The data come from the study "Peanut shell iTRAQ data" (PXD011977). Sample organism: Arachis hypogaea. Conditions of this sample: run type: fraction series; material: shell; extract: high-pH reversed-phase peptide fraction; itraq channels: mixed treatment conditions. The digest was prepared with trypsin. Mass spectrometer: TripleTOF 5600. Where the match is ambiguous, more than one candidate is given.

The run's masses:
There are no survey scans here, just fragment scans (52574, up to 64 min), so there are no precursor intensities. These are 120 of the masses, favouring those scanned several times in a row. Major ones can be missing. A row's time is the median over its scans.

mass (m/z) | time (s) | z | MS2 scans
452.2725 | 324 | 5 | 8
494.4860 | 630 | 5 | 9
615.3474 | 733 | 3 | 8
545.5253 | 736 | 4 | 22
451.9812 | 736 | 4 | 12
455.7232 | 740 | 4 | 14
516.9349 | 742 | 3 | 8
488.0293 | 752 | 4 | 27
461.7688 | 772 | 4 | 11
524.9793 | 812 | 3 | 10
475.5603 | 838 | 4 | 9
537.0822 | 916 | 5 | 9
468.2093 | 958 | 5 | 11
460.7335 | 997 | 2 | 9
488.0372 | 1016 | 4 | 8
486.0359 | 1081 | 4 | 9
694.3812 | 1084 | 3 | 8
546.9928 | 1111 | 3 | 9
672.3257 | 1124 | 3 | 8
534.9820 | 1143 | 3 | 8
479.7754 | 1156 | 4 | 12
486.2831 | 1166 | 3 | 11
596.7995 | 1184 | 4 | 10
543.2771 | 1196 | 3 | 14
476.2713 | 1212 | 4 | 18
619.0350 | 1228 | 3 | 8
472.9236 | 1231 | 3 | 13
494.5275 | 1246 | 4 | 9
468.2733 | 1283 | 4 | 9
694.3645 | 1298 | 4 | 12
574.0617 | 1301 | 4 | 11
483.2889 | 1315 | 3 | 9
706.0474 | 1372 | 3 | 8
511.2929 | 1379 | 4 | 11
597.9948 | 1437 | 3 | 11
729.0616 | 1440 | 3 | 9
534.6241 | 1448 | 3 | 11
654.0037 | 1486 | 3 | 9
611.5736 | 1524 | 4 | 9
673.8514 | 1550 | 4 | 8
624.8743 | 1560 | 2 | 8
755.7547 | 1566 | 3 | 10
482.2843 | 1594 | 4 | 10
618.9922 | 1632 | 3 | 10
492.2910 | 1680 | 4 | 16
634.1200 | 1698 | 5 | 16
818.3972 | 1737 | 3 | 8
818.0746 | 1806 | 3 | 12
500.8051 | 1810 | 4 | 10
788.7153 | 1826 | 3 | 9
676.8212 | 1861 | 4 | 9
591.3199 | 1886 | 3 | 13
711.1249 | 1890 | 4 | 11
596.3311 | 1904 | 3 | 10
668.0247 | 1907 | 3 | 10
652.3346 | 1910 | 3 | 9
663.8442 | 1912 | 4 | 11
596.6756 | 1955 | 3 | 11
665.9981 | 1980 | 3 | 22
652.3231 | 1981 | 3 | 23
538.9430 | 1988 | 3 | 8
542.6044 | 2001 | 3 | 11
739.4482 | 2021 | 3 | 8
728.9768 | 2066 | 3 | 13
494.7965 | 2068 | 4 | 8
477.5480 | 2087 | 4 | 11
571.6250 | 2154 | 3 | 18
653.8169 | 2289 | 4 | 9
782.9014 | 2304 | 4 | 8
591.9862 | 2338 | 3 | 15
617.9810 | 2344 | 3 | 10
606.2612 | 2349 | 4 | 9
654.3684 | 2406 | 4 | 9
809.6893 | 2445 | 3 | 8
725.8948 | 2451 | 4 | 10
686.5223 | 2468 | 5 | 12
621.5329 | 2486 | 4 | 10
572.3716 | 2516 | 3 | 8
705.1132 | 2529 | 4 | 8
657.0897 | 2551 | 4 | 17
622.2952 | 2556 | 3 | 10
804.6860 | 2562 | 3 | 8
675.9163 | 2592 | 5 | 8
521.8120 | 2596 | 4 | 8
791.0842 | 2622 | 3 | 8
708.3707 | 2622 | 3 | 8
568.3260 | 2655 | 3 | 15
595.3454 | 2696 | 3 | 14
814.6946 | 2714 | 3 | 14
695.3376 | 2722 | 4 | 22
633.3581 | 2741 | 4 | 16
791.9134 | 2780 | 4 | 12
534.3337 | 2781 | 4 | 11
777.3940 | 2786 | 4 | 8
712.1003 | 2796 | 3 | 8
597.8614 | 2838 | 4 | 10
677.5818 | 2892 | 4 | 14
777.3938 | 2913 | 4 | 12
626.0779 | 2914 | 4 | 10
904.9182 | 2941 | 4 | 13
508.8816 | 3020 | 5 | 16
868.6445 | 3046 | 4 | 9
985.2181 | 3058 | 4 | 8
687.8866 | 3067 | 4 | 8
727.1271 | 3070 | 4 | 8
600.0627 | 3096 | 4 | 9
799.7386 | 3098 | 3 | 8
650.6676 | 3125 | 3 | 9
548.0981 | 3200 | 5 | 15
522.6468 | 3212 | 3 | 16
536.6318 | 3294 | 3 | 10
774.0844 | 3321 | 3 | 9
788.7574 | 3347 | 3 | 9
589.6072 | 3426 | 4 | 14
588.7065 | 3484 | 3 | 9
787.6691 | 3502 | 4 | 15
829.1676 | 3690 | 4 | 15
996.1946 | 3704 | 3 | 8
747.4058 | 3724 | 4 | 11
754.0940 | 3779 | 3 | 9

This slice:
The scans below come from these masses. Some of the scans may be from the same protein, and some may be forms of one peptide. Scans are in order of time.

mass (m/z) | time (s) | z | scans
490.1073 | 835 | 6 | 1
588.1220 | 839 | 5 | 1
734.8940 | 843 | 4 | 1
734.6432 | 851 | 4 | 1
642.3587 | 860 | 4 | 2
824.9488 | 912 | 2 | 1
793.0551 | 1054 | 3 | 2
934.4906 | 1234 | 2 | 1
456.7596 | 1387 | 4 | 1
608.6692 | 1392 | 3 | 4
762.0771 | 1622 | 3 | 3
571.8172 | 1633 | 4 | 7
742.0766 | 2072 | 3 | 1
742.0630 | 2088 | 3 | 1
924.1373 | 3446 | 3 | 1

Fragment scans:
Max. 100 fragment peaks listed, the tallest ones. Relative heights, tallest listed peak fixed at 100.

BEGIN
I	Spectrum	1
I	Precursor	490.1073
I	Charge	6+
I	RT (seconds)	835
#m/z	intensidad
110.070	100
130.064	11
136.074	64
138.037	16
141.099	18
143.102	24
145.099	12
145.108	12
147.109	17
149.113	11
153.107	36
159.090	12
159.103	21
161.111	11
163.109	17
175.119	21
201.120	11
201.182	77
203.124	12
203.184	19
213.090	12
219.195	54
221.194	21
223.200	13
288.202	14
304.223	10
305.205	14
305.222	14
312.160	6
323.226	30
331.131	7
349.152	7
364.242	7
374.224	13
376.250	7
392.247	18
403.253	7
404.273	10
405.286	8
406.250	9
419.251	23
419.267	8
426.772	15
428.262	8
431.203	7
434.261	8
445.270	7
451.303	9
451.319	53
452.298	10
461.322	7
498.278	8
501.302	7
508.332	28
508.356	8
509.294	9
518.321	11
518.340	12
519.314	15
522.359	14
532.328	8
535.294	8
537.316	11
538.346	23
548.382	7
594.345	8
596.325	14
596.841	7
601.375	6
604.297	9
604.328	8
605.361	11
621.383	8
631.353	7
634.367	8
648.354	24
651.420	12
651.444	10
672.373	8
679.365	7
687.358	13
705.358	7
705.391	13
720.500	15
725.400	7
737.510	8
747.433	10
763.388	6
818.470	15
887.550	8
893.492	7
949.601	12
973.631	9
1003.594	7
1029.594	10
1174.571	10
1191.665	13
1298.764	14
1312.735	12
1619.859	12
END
Top candidate: [iTRAQ8plex]-K[iTRAQ8plex]DHSDVSNQLYANYAIGK[iTRAQ8plex] (prob. 0.90)
Identified fragments: 110.070 imm(H) | 136.074 imm(Y) | 349.152 internal-YAN | 426.772 b2(2+) | 428.262 y5(2+) | 451.319 y1 | 508.332 y2 | 596.325 b5(2+) | 737.510 b1 | 1191.665 b5 | 1619.859 b9

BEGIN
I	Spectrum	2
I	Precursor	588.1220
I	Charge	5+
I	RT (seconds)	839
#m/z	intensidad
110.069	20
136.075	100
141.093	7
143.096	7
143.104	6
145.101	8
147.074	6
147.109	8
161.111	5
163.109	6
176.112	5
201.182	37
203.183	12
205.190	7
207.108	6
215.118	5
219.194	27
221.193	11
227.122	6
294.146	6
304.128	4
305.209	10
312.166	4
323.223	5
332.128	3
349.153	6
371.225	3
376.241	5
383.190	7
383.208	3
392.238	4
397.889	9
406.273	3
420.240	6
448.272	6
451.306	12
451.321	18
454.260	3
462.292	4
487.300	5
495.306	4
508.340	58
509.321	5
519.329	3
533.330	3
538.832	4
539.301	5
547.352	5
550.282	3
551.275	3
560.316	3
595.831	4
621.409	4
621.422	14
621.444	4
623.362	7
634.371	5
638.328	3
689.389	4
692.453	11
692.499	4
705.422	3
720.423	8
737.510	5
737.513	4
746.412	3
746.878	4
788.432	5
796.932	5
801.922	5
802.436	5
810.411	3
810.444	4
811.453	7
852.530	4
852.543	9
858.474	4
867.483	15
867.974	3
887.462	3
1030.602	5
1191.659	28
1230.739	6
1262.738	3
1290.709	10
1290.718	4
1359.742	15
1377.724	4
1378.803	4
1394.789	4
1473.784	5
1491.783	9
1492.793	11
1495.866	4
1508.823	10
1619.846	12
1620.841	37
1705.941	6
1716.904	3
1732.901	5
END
Top candidate: [iTRAQ8plex]-K[iTRAQ8plex]DHSDVSNQLYANYAIGK[iTRAQ8plex] picked at isotope +1 (prob. 0.55); else [iTRAQ8plex]-K[iTRAQ8plex]DHSDVSNQ[Deamidated]LYANYAIGK[iTRAQ8plex] (prob. 0.15); else [iTRAQ8plex]-K[iTRAQ8plex]DHSDVSN[Deamidated]QLYANYAIGK[iTRAQ8plex] (prob. 0.10); else [iTRAQ8plex]-K[iTRAQ8plex]DHSDVSNQLYAN[Deamidated]YAIGK[iTRAQ8plex] (prob. 0.05)
Identified fragments (first sequence): 110.069 imm(H) | 136.075 imm(Y) | 349.153 internal-YAN | 397.889 b5(3+) | 451.321 y1 | 495.306 b3(2+) | 508.340 y2 | 621.422 y3 | 689.389 b7(2+) | 692.453 y4 | 737.513 b1 | 746.412 b8(2+) | 801.922 b9-17(2+) | 810.444 b9(2+) | 852.543 b2 | 858.474 b10-17(2+) | 1191.659 b5 | 1262.738 a6 | 1290.718 b6 | 1359.742 b7-18 | 1473.784 b8-18 | 1491.783 b8 | 1492.793 b8 13C | 1619.846 b9 | 1620.841 b9 13C

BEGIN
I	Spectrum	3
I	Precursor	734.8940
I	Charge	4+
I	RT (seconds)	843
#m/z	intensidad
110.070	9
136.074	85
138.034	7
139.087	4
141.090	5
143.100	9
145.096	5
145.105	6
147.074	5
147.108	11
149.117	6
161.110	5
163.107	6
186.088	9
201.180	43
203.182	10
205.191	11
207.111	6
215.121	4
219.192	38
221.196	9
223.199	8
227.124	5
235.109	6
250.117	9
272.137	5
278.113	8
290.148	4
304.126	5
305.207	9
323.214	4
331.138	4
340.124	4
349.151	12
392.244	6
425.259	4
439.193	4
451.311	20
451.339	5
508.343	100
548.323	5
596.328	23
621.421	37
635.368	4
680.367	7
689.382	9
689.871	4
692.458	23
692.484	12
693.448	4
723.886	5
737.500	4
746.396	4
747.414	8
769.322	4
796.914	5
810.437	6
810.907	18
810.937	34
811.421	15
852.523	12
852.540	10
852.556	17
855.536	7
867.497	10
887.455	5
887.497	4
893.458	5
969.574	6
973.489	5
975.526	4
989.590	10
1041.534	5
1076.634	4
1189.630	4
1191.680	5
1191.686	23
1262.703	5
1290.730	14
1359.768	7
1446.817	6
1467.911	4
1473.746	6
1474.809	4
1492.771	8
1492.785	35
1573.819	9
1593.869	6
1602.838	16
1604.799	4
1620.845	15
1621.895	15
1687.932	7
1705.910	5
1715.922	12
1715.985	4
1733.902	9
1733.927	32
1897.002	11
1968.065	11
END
Against scan 1, this peptide measures about 0.95 Da heavier. Recurring here: that scan's b1, b5, b5(2+), y1 and y2.
Top candidate: [iTRAQ8plex]-K[iTRAQ8plex]DHSDVSN[Deamidated]QLYANYAIGK[iTRAQ8plex] (prob. 0.80); else [iTRAQ8plex]-K[iTRAQ8plex]DHSDVSNQ[Deamidated]LYANYAIGK[iTRAQ8plex] (prob. 0.20)
The fragments leave the site open.
Identified fragments (first sequence): 110.070 imm(H) | 136.074 imm(Y) | 186.088 internal-AN | 207.111 internal-YA-28 | 235.109 internal-YA | 250.117 internal-NY-28 | 278.113 internal-NY | 340.124 internal-DHS | 349.151 internal-YAN | 439.193 internal-HSDV | 451.311 y1 | 508.343 y2 | 596.328 b5(2+) | 621.421 y3 | 680.367 b7-18(2+) | 689.382 b7(2+) | 692.458 y4 | 737.500 b1 | 810.437 b16(3+) | 810.937 b9(2+) | 852.540 b2 | 855.536 y5 | 969.574 y6 | 975.526 b12-18(2+) | 989.590 b3 | 1041.534 b13(2+) | 1076.634 b4 | 1191.680 b5 | 1290.730 b6 | 1359.768 b7-18 | 1492.785 b8 | 1602.838 b9-18 | 1620.845 b9 | 1715.922 b10-18 | 1733.927 b10 | 1897.002 b11 | 1968.065 b12

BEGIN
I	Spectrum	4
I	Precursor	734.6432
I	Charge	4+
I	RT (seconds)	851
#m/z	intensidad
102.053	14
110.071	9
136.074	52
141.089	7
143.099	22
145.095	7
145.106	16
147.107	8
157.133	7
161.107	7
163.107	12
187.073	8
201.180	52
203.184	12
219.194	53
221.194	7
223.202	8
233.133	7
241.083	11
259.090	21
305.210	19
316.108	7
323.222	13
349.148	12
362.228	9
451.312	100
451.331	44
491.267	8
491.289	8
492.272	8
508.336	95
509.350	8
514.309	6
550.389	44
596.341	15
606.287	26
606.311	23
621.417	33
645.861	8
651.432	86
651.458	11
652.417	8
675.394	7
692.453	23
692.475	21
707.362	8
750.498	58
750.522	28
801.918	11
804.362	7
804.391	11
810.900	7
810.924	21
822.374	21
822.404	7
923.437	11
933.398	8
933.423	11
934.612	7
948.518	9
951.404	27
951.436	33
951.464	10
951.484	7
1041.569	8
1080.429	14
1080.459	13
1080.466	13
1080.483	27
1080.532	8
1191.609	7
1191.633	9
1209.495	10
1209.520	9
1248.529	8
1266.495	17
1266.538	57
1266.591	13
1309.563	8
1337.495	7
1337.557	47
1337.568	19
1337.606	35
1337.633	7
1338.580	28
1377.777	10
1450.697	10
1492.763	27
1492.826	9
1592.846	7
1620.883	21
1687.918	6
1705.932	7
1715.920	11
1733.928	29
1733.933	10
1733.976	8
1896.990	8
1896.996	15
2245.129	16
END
Top candidate: [iTRAQ8plex]-K[iTRAQ8plex]DHSDVSNQLYANYAIGK[iTRAQ8plex] (prob. 0.90)
Identified fragments: 110.071 imm(H) | 136.074 imm(Y) | 305.210 tag ion | 349.148 internal-YAN | 451.312 y1 | 508.336 y2 | 596.341 b5(2+) | 621.417 y3 | 645.861 b6(2+) | 692.453 y4 | 801.918 b9-17(2+) | 948.518 b11(2+) | 1191.633 b5 | 1377.777 b7 | 1715.920 b10-17

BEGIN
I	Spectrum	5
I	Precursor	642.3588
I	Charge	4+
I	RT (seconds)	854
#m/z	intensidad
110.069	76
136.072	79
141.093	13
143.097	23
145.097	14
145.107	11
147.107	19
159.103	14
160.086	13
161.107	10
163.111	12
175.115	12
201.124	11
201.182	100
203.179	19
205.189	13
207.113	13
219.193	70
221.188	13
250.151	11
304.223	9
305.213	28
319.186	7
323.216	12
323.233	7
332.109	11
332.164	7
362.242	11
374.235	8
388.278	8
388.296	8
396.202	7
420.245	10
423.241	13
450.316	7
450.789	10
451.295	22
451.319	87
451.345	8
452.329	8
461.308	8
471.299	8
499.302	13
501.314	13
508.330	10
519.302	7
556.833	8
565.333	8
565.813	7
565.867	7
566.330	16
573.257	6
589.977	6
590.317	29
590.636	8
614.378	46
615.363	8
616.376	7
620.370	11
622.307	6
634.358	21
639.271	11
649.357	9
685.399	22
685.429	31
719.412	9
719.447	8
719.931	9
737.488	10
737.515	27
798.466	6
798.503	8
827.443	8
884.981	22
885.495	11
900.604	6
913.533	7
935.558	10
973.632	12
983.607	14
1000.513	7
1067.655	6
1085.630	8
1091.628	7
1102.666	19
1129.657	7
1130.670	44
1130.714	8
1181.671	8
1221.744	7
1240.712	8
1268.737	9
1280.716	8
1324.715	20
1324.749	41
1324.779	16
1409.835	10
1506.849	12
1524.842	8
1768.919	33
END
Top candidate: [iTRAQ8plex]-K[iTRAQ8plex]YTEHGISEDLAYK[iTRAQ8plex] (prob. 0.99)
Identified fragments: 110.069 imm(H) | 305.213 tag ion | 332.109 internal-SED | 423.241 b5(3+) | 450.789 b2(2+) | 451.319 y1 | 501.314 b3(2+) | 556.833 b4-18(2+) | 590.317 b10(3+) | 614.378 y2 | 634.358 b5(2+) | 685.429 y3 | 719.412 b7(2+) | 737.515 b1 | 798.503 y4 | 827.443 b9(2+) | 884.981 b10(2+) | 913.533 y5 | 973.632 a3 | 983.607 b3-18 | 1102.666 a4 | 1130.670 b4 | 1324.749 b6 | 1506.849 b8-18 | 1524.842 b8 | 1768.919 b10

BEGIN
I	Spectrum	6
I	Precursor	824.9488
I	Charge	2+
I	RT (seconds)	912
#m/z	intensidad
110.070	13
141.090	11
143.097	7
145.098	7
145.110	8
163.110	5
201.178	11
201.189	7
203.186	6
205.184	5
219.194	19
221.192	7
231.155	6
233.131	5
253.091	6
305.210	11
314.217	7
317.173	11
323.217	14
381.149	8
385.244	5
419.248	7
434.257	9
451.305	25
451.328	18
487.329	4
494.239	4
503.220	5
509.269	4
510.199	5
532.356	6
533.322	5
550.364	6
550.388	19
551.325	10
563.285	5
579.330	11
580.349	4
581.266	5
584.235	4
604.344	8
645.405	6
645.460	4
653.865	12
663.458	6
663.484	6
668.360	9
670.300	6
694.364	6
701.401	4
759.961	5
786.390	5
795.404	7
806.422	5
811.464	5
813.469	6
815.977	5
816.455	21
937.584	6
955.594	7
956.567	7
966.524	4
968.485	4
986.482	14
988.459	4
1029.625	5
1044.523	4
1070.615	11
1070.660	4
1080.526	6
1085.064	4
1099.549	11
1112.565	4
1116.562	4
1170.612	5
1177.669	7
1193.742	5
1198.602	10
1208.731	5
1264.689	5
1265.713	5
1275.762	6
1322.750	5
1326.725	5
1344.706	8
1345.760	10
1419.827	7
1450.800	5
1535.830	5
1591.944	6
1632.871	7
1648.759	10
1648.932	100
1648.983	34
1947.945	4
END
Top candidate: ISLAGHDEYIVK[iTRAQ8plex] (prob. 0.99)
Identified fragments: 110.070 imm(H) | 385.244 b4 | 550.388 y2 | 579.330 b6 | 604.344 y7(2+) | 645.460 y3-18 | 663.458 y3 | 668.360 y9(2+) | 694.364 b7 | 816.455 p-17(2+) | 937.584 y5-18 | 955.594 y5 | 1070.615 y6 | 1099.549 b10 | 1170.612 a11 | 1198.602 b11 | 1264.689 y8 | 1535.830 y11 | 1648.932 p

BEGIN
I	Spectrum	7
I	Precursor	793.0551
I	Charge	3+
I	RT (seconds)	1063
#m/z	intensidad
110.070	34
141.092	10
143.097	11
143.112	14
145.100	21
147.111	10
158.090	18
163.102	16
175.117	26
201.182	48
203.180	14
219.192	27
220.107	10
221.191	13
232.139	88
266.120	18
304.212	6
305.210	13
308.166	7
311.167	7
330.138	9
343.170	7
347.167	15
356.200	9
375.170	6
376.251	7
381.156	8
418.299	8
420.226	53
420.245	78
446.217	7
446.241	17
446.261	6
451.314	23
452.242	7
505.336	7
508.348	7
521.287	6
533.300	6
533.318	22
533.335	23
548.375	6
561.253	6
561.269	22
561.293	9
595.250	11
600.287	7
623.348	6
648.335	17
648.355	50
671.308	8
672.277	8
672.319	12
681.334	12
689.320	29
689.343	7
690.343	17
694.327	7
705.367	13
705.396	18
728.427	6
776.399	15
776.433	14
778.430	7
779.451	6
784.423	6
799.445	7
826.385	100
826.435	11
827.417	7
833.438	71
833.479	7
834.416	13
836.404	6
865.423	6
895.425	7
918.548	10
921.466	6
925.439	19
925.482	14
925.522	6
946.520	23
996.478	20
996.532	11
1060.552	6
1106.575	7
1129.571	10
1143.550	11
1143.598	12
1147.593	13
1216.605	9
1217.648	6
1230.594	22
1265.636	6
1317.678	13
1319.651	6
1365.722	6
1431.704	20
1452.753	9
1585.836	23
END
Top candidate: [iTRAQ8plex]-DIN[Deamidated]GAGINSSFAVHQDVDGR (prob. 0.99)
Identified fragments: 110.070 imm(H) | 158.090 y1-17 | 175.117 y1 | 232.139 y2 | 330.138 y3-17 | 347.167 y3 | 420.245 b1 | 446.241 y4 | 505.336 a2 | 533.318 b2 | 561.269 y5 | 648.355 b3 | 671.308 y6-18 | 689.320 y6 | 705.367 b4 | 776.399 b5 | 826.385 y7 | 833.438 b6 | 836.404 b14-17(2+) | 865.423 y17(2+) | 925.439 y8 | 946.520 b7 | 996.478 y9 | 1060.552 b8 | 1129.571 b9-18 | 1143.550 y10 | 1147.593 b9 | 1216.605 b10-18 | 1230.594 y11 | 1452.753 b12

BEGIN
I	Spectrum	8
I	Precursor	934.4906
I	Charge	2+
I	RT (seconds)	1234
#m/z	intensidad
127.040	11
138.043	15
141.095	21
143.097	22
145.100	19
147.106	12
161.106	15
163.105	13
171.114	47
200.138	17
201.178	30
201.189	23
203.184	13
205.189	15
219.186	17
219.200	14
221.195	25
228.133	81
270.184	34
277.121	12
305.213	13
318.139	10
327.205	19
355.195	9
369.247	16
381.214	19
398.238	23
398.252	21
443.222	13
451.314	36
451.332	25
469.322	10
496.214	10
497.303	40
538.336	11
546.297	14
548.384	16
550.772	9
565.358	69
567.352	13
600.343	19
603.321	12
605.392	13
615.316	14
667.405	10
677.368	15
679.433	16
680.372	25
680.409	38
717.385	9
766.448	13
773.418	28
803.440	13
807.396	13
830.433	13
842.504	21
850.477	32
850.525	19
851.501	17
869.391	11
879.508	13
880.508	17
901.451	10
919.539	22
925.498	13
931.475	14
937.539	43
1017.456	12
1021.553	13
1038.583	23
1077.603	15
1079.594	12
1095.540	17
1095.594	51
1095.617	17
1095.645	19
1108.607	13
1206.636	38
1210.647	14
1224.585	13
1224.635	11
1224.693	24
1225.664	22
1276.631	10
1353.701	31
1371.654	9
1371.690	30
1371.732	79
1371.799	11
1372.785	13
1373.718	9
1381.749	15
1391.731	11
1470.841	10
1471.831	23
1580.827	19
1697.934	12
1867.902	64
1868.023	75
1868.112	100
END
Top candidate: AVVQVFEGTSGIDNK[iTRAQ8plex] (prob. 0.99)
Identified fragments: 171.114 b2 | 270.184 b3 | 305.213 tag ion | 381.214 b4-17 | 398.238 b4 | 451.314 y1 | 497.303 b5 | 565.358 y2 | 773.418 b7 | 830.433 b8 | 850.477 y5 | 925.498 p-18(2+) | 931.475 b9 | 937.539 y6 | 1021.553 y7-17 | 1038.583 y7 | 1077.603 y8-18 | 1095.594 y8 | 1206.636 y9-18 | 1224.635 y9 | 1353.701 y10-18 | 1371.690 y10 | 1580.827 y12-18 | 1697.934 y13

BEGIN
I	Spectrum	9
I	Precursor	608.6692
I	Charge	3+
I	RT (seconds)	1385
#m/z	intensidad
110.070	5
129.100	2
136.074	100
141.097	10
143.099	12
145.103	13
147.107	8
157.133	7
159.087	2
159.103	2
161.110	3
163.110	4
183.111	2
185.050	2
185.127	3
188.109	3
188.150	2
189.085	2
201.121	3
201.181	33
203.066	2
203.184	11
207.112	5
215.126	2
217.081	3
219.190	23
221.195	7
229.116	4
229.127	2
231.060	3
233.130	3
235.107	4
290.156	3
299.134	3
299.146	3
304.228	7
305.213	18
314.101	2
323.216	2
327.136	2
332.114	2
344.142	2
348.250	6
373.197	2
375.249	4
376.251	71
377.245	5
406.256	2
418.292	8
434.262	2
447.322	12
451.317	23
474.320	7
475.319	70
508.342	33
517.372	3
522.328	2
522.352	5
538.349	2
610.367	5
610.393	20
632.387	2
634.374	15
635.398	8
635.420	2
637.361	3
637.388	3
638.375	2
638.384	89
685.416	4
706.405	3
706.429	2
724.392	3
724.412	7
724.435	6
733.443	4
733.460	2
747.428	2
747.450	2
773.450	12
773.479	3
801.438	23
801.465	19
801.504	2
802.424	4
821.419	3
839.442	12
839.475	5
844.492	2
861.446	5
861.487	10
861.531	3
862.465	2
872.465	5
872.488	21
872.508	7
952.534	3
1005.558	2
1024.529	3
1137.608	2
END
Top candidate: [iTRAQ8plex]-AVYYALDDTGK[iTRAQ8plex] (prob. 0.99)
Identified fragments: 136.074 imm(Y) | 157.133 internal-AL-28 | 185.127 internal-AL | 203.066 internal-DD-28 | 207.112 internal-YA-28 | 217.081 internal-DT | 231.060 internal-DD | 235.107 internal-YA | 305.213 tag ion | 327.136 internal-YY | 348.250 a1 | 376.251 b1 | 447.322 a2 | 451.317 y1 | 475.319 b2 | 508.342 y2 | 610.393 a3 | 638.384 b3 | 706.405 y4-18 | 724.412 y4 | 773.450 a4 | 801.438 b4 | 821.419 y5-18 | 839.442 y5 | 844.492 a5 | 872.488 b5 | 952.534 y6 | 1005.558 y7-18

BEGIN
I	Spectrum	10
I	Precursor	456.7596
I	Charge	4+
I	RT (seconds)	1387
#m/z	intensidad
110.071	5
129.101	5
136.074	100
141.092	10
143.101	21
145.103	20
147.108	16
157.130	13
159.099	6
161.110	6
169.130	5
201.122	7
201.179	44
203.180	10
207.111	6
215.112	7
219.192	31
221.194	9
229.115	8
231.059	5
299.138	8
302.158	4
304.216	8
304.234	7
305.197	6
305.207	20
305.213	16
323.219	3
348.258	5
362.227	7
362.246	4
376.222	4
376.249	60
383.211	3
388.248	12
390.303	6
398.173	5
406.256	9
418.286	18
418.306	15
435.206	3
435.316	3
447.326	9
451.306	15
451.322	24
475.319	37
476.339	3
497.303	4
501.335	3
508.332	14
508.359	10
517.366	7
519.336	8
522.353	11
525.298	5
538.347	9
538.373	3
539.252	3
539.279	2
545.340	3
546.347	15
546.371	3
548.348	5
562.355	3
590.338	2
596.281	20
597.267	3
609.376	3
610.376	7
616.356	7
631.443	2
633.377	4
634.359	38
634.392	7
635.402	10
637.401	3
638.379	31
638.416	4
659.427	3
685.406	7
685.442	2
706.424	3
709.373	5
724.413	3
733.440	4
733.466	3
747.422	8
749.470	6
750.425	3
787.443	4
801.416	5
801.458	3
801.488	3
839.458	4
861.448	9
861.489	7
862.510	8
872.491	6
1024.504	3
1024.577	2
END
Same neutral mass as scan 9, at another charge and at about the same time. Recurring here: that scan's b1, b2, b3, b5, y1, y2 and y4.
Top candidate: [iTRAQ8plex]-AVYYALDDTGK[iTRAQ8plex] (prob. 0.99)
Identified fragments: 136.074 imm(Y) | 305.197 y3(2+) | 305.213 tag ion | 348.258 a1 | 376.249 b1 | 398.173 internal-YYA | 447.326 a2 | 451.322 y1 | 475.319 b2 | 508.332 y2 | 609.376 y3 | 610.376 a3 | 638.379 b3 | 724.413 y4 | 801.458 b4 | 872.491 b5

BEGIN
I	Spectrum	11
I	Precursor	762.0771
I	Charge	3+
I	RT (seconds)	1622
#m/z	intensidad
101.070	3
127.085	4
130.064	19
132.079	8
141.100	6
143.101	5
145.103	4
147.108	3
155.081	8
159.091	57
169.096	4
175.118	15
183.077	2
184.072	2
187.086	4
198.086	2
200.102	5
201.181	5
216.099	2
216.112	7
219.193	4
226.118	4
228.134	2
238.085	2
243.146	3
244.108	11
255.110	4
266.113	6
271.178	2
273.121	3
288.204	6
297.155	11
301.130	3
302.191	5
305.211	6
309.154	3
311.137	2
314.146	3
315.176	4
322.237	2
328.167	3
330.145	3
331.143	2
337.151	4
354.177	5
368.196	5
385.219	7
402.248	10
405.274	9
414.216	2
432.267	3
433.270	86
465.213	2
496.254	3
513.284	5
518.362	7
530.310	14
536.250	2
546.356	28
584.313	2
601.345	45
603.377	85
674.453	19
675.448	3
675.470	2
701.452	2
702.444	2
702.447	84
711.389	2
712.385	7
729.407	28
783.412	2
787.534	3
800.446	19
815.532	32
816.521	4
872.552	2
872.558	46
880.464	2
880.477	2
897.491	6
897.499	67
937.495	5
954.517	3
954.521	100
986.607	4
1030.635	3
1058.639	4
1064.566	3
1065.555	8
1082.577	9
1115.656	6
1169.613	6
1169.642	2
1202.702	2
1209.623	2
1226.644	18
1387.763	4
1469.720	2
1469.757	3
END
Top candidate: [iTRAQ8plex]-QIGVIGWGSQGPAQAQNLR (prob. 0.99)
Identified fragments: 155.081 internal-GP | 159.091 imm(W) | 175.118 y1 | 198.086 internal-SQ-18 | 200.102 internal-AQ | 216.099 internal-SQ | 226.118 internal-GPA | 228.134 internal-NL | 244.108 internal-GW | 255.110 internal-GSQ-18 | 271.178 y2-17 | 273.121 internal-GSQ | 288.204 y2 | 297.155 internal-PAQ | 301.130 internal-GWG | 314.146 internal-AQN | 331.143 internal-WGS | 354.177 internal-QGPA | 368.196 internal-PAQA | 385.219 y3-17 | 402.248 y3 | 405.274 a1 | 414.216 internal-IGWG | 433.270 b1 | 496.254 internal-PAQAQ | 513.284 y4-17 | 518.362 a2 | 530.310 y4 | 546.356 b2 | 584.313 y5-17 | 601.345 y5 | 603.377 b3 | 674.453 a4 | 702.444 b4 | 712.385 y6-17 | 729.407 y6 | 783.412 y7-17 | 787.534 a5 | 800.446 y7 | 815.532 b5 | 872.552 b6 | 880.464 y8-17 | 897.491 y8 | 937.495 y9-17 | 954.517 y9 | 1030.635 a7 | 1058.639 b7 | 1065.555 y10-17 | 1082.577 y10 | 1115.656 b8 | 1169.613 y11 | 1202.702 b9 | 1226.644 y12 | 1387.763 b11 | 1469.720 y14

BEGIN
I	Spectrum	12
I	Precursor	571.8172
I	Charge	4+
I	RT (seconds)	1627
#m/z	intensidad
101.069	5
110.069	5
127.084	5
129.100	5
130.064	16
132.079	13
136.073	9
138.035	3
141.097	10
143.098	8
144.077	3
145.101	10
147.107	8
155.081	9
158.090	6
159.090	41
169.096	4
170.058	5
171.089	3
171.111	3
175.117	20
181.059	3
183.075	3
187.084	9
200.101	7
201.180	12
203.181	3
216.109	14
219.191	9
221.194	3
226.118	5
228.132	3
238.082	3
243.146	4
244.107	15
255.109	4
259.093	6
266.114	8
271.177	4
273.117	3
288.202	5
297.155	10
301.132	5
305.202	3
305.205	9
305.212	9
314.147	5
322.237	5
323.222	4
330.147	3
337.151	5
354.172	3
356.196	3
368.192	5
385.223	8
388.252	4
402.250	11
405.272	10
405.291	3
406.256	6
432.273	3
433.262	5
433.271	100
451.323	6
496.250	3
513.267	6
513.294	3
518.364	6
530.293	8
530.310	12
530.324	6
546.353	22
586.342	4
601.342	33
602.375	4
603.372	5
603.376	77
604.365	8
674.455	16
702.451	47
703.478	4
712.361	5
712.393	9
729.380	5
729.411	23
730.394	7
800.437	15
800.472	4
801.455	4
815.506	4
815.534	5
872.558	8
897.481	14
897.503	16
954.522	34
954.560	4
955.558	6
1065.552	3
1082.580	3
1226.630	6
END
The same neutral mass as scan 11, at another charge and at about the same time. Recurring here: scan 11's y4, y5, y6, y7, y8, y9, y10 and y12.
Top candidate: [iTRAQ8plex]-QIGVIGWGSQGPAQAQNLR (prob. 0.99)
Identified fragments: 155.081 internal-GP | 158.090 y1-17 | 159.090 imm(W) | 175.117 y1 | 226.118 internal-GPA | 244.107 internal-GW | 271.177 y2-17 | 288.202 y2 | 297.155 internal-PAQ | 301.132 internal-GWG | 305.212 tag ion | 314.147 internal-AQN | 356.196 internal-QNL | 368.192 internal-PAQA | 385.223 y3-17 | 402.250 y3 | 405.272 a1 | 433.271 b1 | 518.364 a2 | 530.310 y4 | 546.353 b2 | 586.342 b3-17 | 601.342 y5 | 603.376 b3 | 674.455 a4 | 702.451 b4 | 712.361 y6-17 | 729.411 y6 | 800.437 y7 | 815.534 b5 | 872.558 b6 | 897.481 y8 | 954.522 y9 | 1065.552 y10-17 | 1082.580 y10 | 1226.630 y12

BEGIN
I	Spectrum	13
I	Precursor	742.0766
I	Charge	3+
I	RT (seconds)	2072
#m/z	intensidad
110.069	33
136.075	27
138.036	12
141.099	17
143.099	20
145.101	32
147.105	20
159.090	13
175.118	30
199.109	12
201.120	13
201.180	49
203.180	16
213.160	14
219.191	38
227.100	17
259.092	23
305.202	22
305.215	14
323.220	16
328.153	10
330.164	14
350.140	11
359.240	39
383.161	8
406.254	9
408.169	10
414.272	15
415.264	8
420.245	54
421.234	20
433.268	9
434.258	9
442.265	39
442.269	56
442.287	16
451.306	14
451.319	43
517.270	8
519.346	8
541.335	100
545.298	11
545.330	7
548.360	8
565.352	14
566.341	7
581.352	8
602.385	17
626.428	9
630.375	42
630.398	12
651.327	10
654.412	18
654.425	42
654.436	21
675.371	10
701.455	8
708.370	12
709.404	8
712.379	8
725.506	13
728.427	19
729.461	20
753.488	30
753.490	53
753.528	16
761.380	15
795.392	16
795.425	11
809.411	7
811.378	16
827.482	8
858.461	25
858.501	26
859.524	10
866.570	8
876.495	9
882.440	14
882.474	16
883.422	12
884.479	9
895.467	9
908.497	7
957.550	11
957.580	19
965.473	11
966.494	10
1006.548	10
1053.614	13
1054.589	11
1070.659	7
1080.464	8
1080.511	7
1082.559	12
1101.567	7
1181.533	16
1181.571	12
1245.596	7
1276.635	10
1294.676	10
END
Top candidate: [iTRAQ8plex]-HVLVILTDM[Oxidation]SSYADALR (prob. 0.99)
Identified fragments: 110.069 imm(H) | 136.075 imm(Y) | 175.118 y1 | 330.164 internal-LTD | 359.240 y3 | 414.272 a1 | 442.269 b1 | 541.335 b2 | 545.298 y5 | 626.428 a3 | 654.425 b3 | 708.370 y6 | 753.490 b4 | 795.392 y7 | 866.570 b5 | 882.440 y8 | 1181.533 y11-64

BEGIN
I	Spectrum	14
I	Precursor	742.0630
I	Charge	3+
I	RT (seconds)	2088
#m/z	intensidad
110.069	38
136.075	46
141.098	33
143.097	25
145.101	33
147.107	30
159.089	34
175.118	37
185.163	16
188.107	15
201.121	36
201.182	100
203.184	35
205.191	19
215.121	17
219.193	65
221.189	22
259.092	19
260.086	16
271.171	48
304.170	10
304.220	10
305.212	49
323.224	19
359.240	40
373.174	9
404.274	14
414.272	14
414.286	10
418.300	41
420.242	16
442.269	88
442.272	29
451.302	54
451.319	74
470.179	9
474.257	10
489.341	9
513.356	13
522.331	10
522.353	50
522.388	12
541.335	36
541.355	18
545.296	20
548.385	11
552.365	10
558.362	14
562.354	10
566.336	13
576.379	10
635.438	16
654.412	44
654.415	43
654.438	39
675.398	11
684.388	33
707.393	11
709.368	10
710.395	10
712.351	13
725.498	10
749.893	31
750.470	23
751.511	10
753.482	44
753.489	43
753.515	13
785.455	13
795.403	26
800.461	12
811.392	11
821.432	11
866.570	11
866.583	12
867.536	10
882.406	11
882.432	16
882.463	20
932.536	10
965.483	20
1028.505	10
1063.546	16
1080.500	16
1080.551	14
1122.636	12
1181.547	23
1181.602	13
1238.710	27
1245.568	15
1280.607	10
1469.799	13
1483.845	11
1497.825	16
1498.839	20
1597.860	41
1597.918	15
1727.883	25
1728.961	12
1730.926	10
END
Same precursor as scan 13 and at about the same time. The peaks in common include that scan's b3, b4, b5, y1, y3, y5, y7 and y8.
Top candidate: [iTRAQ8plex]-HVLVILTDM[Oxidation]SSYADALR (prob. 0.99)
Identified fragments: 110.069 imm(H) | 136.075 imm(Y) | 175.118 y1 | 271.171 b2(2+) | 305.212 tag ion | 359.240 y3 | 414.272 a1 | 442.272 b1 | 474.257 y4 | 541.335 b2 | 545.296 y5 | 654.415 b3 | 725.498 a4 | 753.489 b4 | 795.403 y7 | 866.583 b5 | 882.432 y8 | 1498.839 b11-18

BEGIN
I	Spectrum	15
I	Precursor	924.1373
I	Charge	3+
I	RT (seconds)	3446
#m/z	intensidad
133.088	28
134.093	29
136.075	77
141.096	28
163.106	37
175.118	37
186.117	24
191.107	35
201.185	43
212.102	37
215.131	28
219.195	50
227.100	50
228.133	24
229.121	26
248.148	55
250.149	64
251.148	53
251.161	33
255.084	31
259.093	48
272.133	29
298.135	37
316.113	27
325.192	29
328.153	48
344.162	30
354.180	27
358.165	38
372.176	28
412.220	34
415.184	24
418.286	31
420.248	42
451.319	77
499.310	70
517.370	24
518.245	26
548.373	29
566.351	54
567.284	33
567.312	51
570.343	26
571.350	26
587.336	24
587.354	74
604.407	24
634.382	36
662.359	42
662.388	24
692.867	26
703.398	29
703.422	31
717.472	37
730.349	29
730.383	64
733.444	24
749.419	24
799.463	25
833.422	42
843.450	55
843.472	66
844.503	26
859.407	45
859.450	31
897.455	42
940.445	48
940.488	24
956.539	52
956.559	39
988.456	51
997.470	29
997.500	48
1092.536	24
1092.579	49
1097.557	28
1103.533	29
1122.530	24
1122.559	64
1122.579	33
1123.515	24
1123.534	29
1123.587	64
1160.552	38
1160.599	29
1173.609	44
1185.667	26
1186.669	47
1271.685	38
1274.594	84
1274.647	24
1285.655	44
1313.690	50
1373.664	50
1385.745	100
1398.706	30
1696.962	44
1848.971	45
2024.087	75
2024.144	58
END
Top candidate: [iTRAQ8plex]-FDYILTQQ[Deamidated]ALVALEEC[Carbamidomethyl]APINR picked at isotope +1 (prob. 0.45); else [iTRAQ8plex]-FDYILTQ[Deamidated]QALVALEEC[Carbamidomethyl]APINR picked at isotope +1 (prob. 0.25)
Identified fragments (first sequence): 136.075 imm(Y) | 175.118 y1 | 250.149 y4(2+) | 272.133 y2-17 | 567.312 b2 | 570.343 y5 | 571.350 y5 13C | 692.867 y12(2+) | 730.383 b3 | 843.450 b4 | 859.407 y7 | 956.539 b5 | 988.456 y8 | 1185.667 b7 | 1186.669 b7 13C | 1385.745 b9

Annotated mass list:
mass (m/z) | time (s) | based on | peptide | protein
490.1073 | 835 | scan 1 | [iTRAQ8plex]-K[iTRAQ8plex]DHSDVSNQLYANYAIGK[iTRAQ8plex] | Vacuolar proton pump subunit B (A0A445BE58)
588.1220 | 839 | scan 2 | [iTRAQ8plex]-K[iTRAQ8plex]DHSDVSNQLYANYAIGK[iTRAQ8plex] picked at isotope +1 (modification uncertain) | Vacuolar proton pump subunit B (A0A445BE58)
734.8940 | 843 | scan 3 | [iTRAQ8plex]-K[iTRAQ8plex]DHSDVSN[Deamidated]QLYANYAIGK[iTRAQ8plex] (site uncertain) | Vacuolar proton pump subunit B (A0A445BE58)
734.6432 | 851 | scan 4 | [iTRAQ8plex]-K[iTRAQ8plex]DHSDVSNQLYANYAIGK[iTRAQ8plex] | Vacuolar proton pump subunit B (A0A445BE58)
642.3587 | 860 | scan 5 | [iTRAQ8plex]-K[iTRAQ8plex]YTEHGISEDLAYK[iTRAQ8plex] | Ketol-acid reductoisomerase, chloroplastic (A0A445ADB6)
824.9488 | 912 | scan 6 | ISLAGHDEYIVK[iTRAQ8plex] | Ketol-acid reductoisomerase, chloroplastic (A0A445ADB6)
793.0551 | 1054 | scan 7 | [iTRAQ8plex]-DIN[Deamidated]GAGINSSFAVHQDVDGR | Ketol-acid reductoisomerase, chloroplastic (A0A445ADB6)
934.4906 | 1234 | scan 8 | AVVQVFEGTSGIDNK[iTRAQ8plex] | Vacuolar proton pump subunit B (A0A445BE58)
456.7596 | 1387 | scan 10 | [iTRAQ8plex]-AVYYALDDTGK[iTRAQ8plex] | Ketol-acid reductoisomerase, chloroplastic (A0A445ADB6)
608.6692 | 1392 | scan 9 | [iTRAQ8plex]-AVYYALDDTGK[iTRAQ8plex] | Ketol-acid reductoisomerase, chloroplastic (A0A445ADB6)
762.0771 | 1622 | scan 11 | [iTRAQ8plex]-QIGVIGWGSQGPAQAQNLR | Ketol-acid reductoisomerase, chloroplastic (A0A445ADB6)
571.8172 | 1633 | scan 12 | [iTRAQ8plex]-QIGVIGWGSQGPAQAQNLR | Ketol-acid reductoisomerase, chloroplastic (A0A445ADB6)
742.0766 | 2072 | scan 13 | [iTRAQ8plex]-HVLVILTDM[Oxidation]SSYADALR | Vacuolar proton pump subunit B (A0A445BE58)
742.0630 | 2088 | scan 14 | [iTRAQ8plex]-HVLVILTDM[Oxidation]SSYADALR | Vacuolar proton pump subunit B (A0A445BE58)
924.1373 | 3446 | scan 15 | [iTRAQ8plex]-FDYILTQQ[Deamidated]ALVALEEC[Carbamidomethyl]APINR picked at isotope +1 (only a guess) | Ketol-acid reductoisomerase, chloroplastic (A0A445ADB6), if the peptide is right

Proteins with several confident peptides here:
- Scans 1, 2, 3, 4, 8, 13 and 14: 3 peptides of Vacuolar proton pump subunit B (Ahy_A09g041904, A0A445BE58). These scans cover residues 67-81, 270-286 and 407-424 of its 557 residues.
- Scans 5, 6, 7, 9, 10, 11 and 12: 5 peptides of Ketol-acid reductoisomerase, chloroplastic (Ahy_B02g057799, A0A445ADB6). These scans cover residues 95-106, 124-142, 264-283, 334-347 and 368-378 of its 593 residues. Scan 15 may belong here too.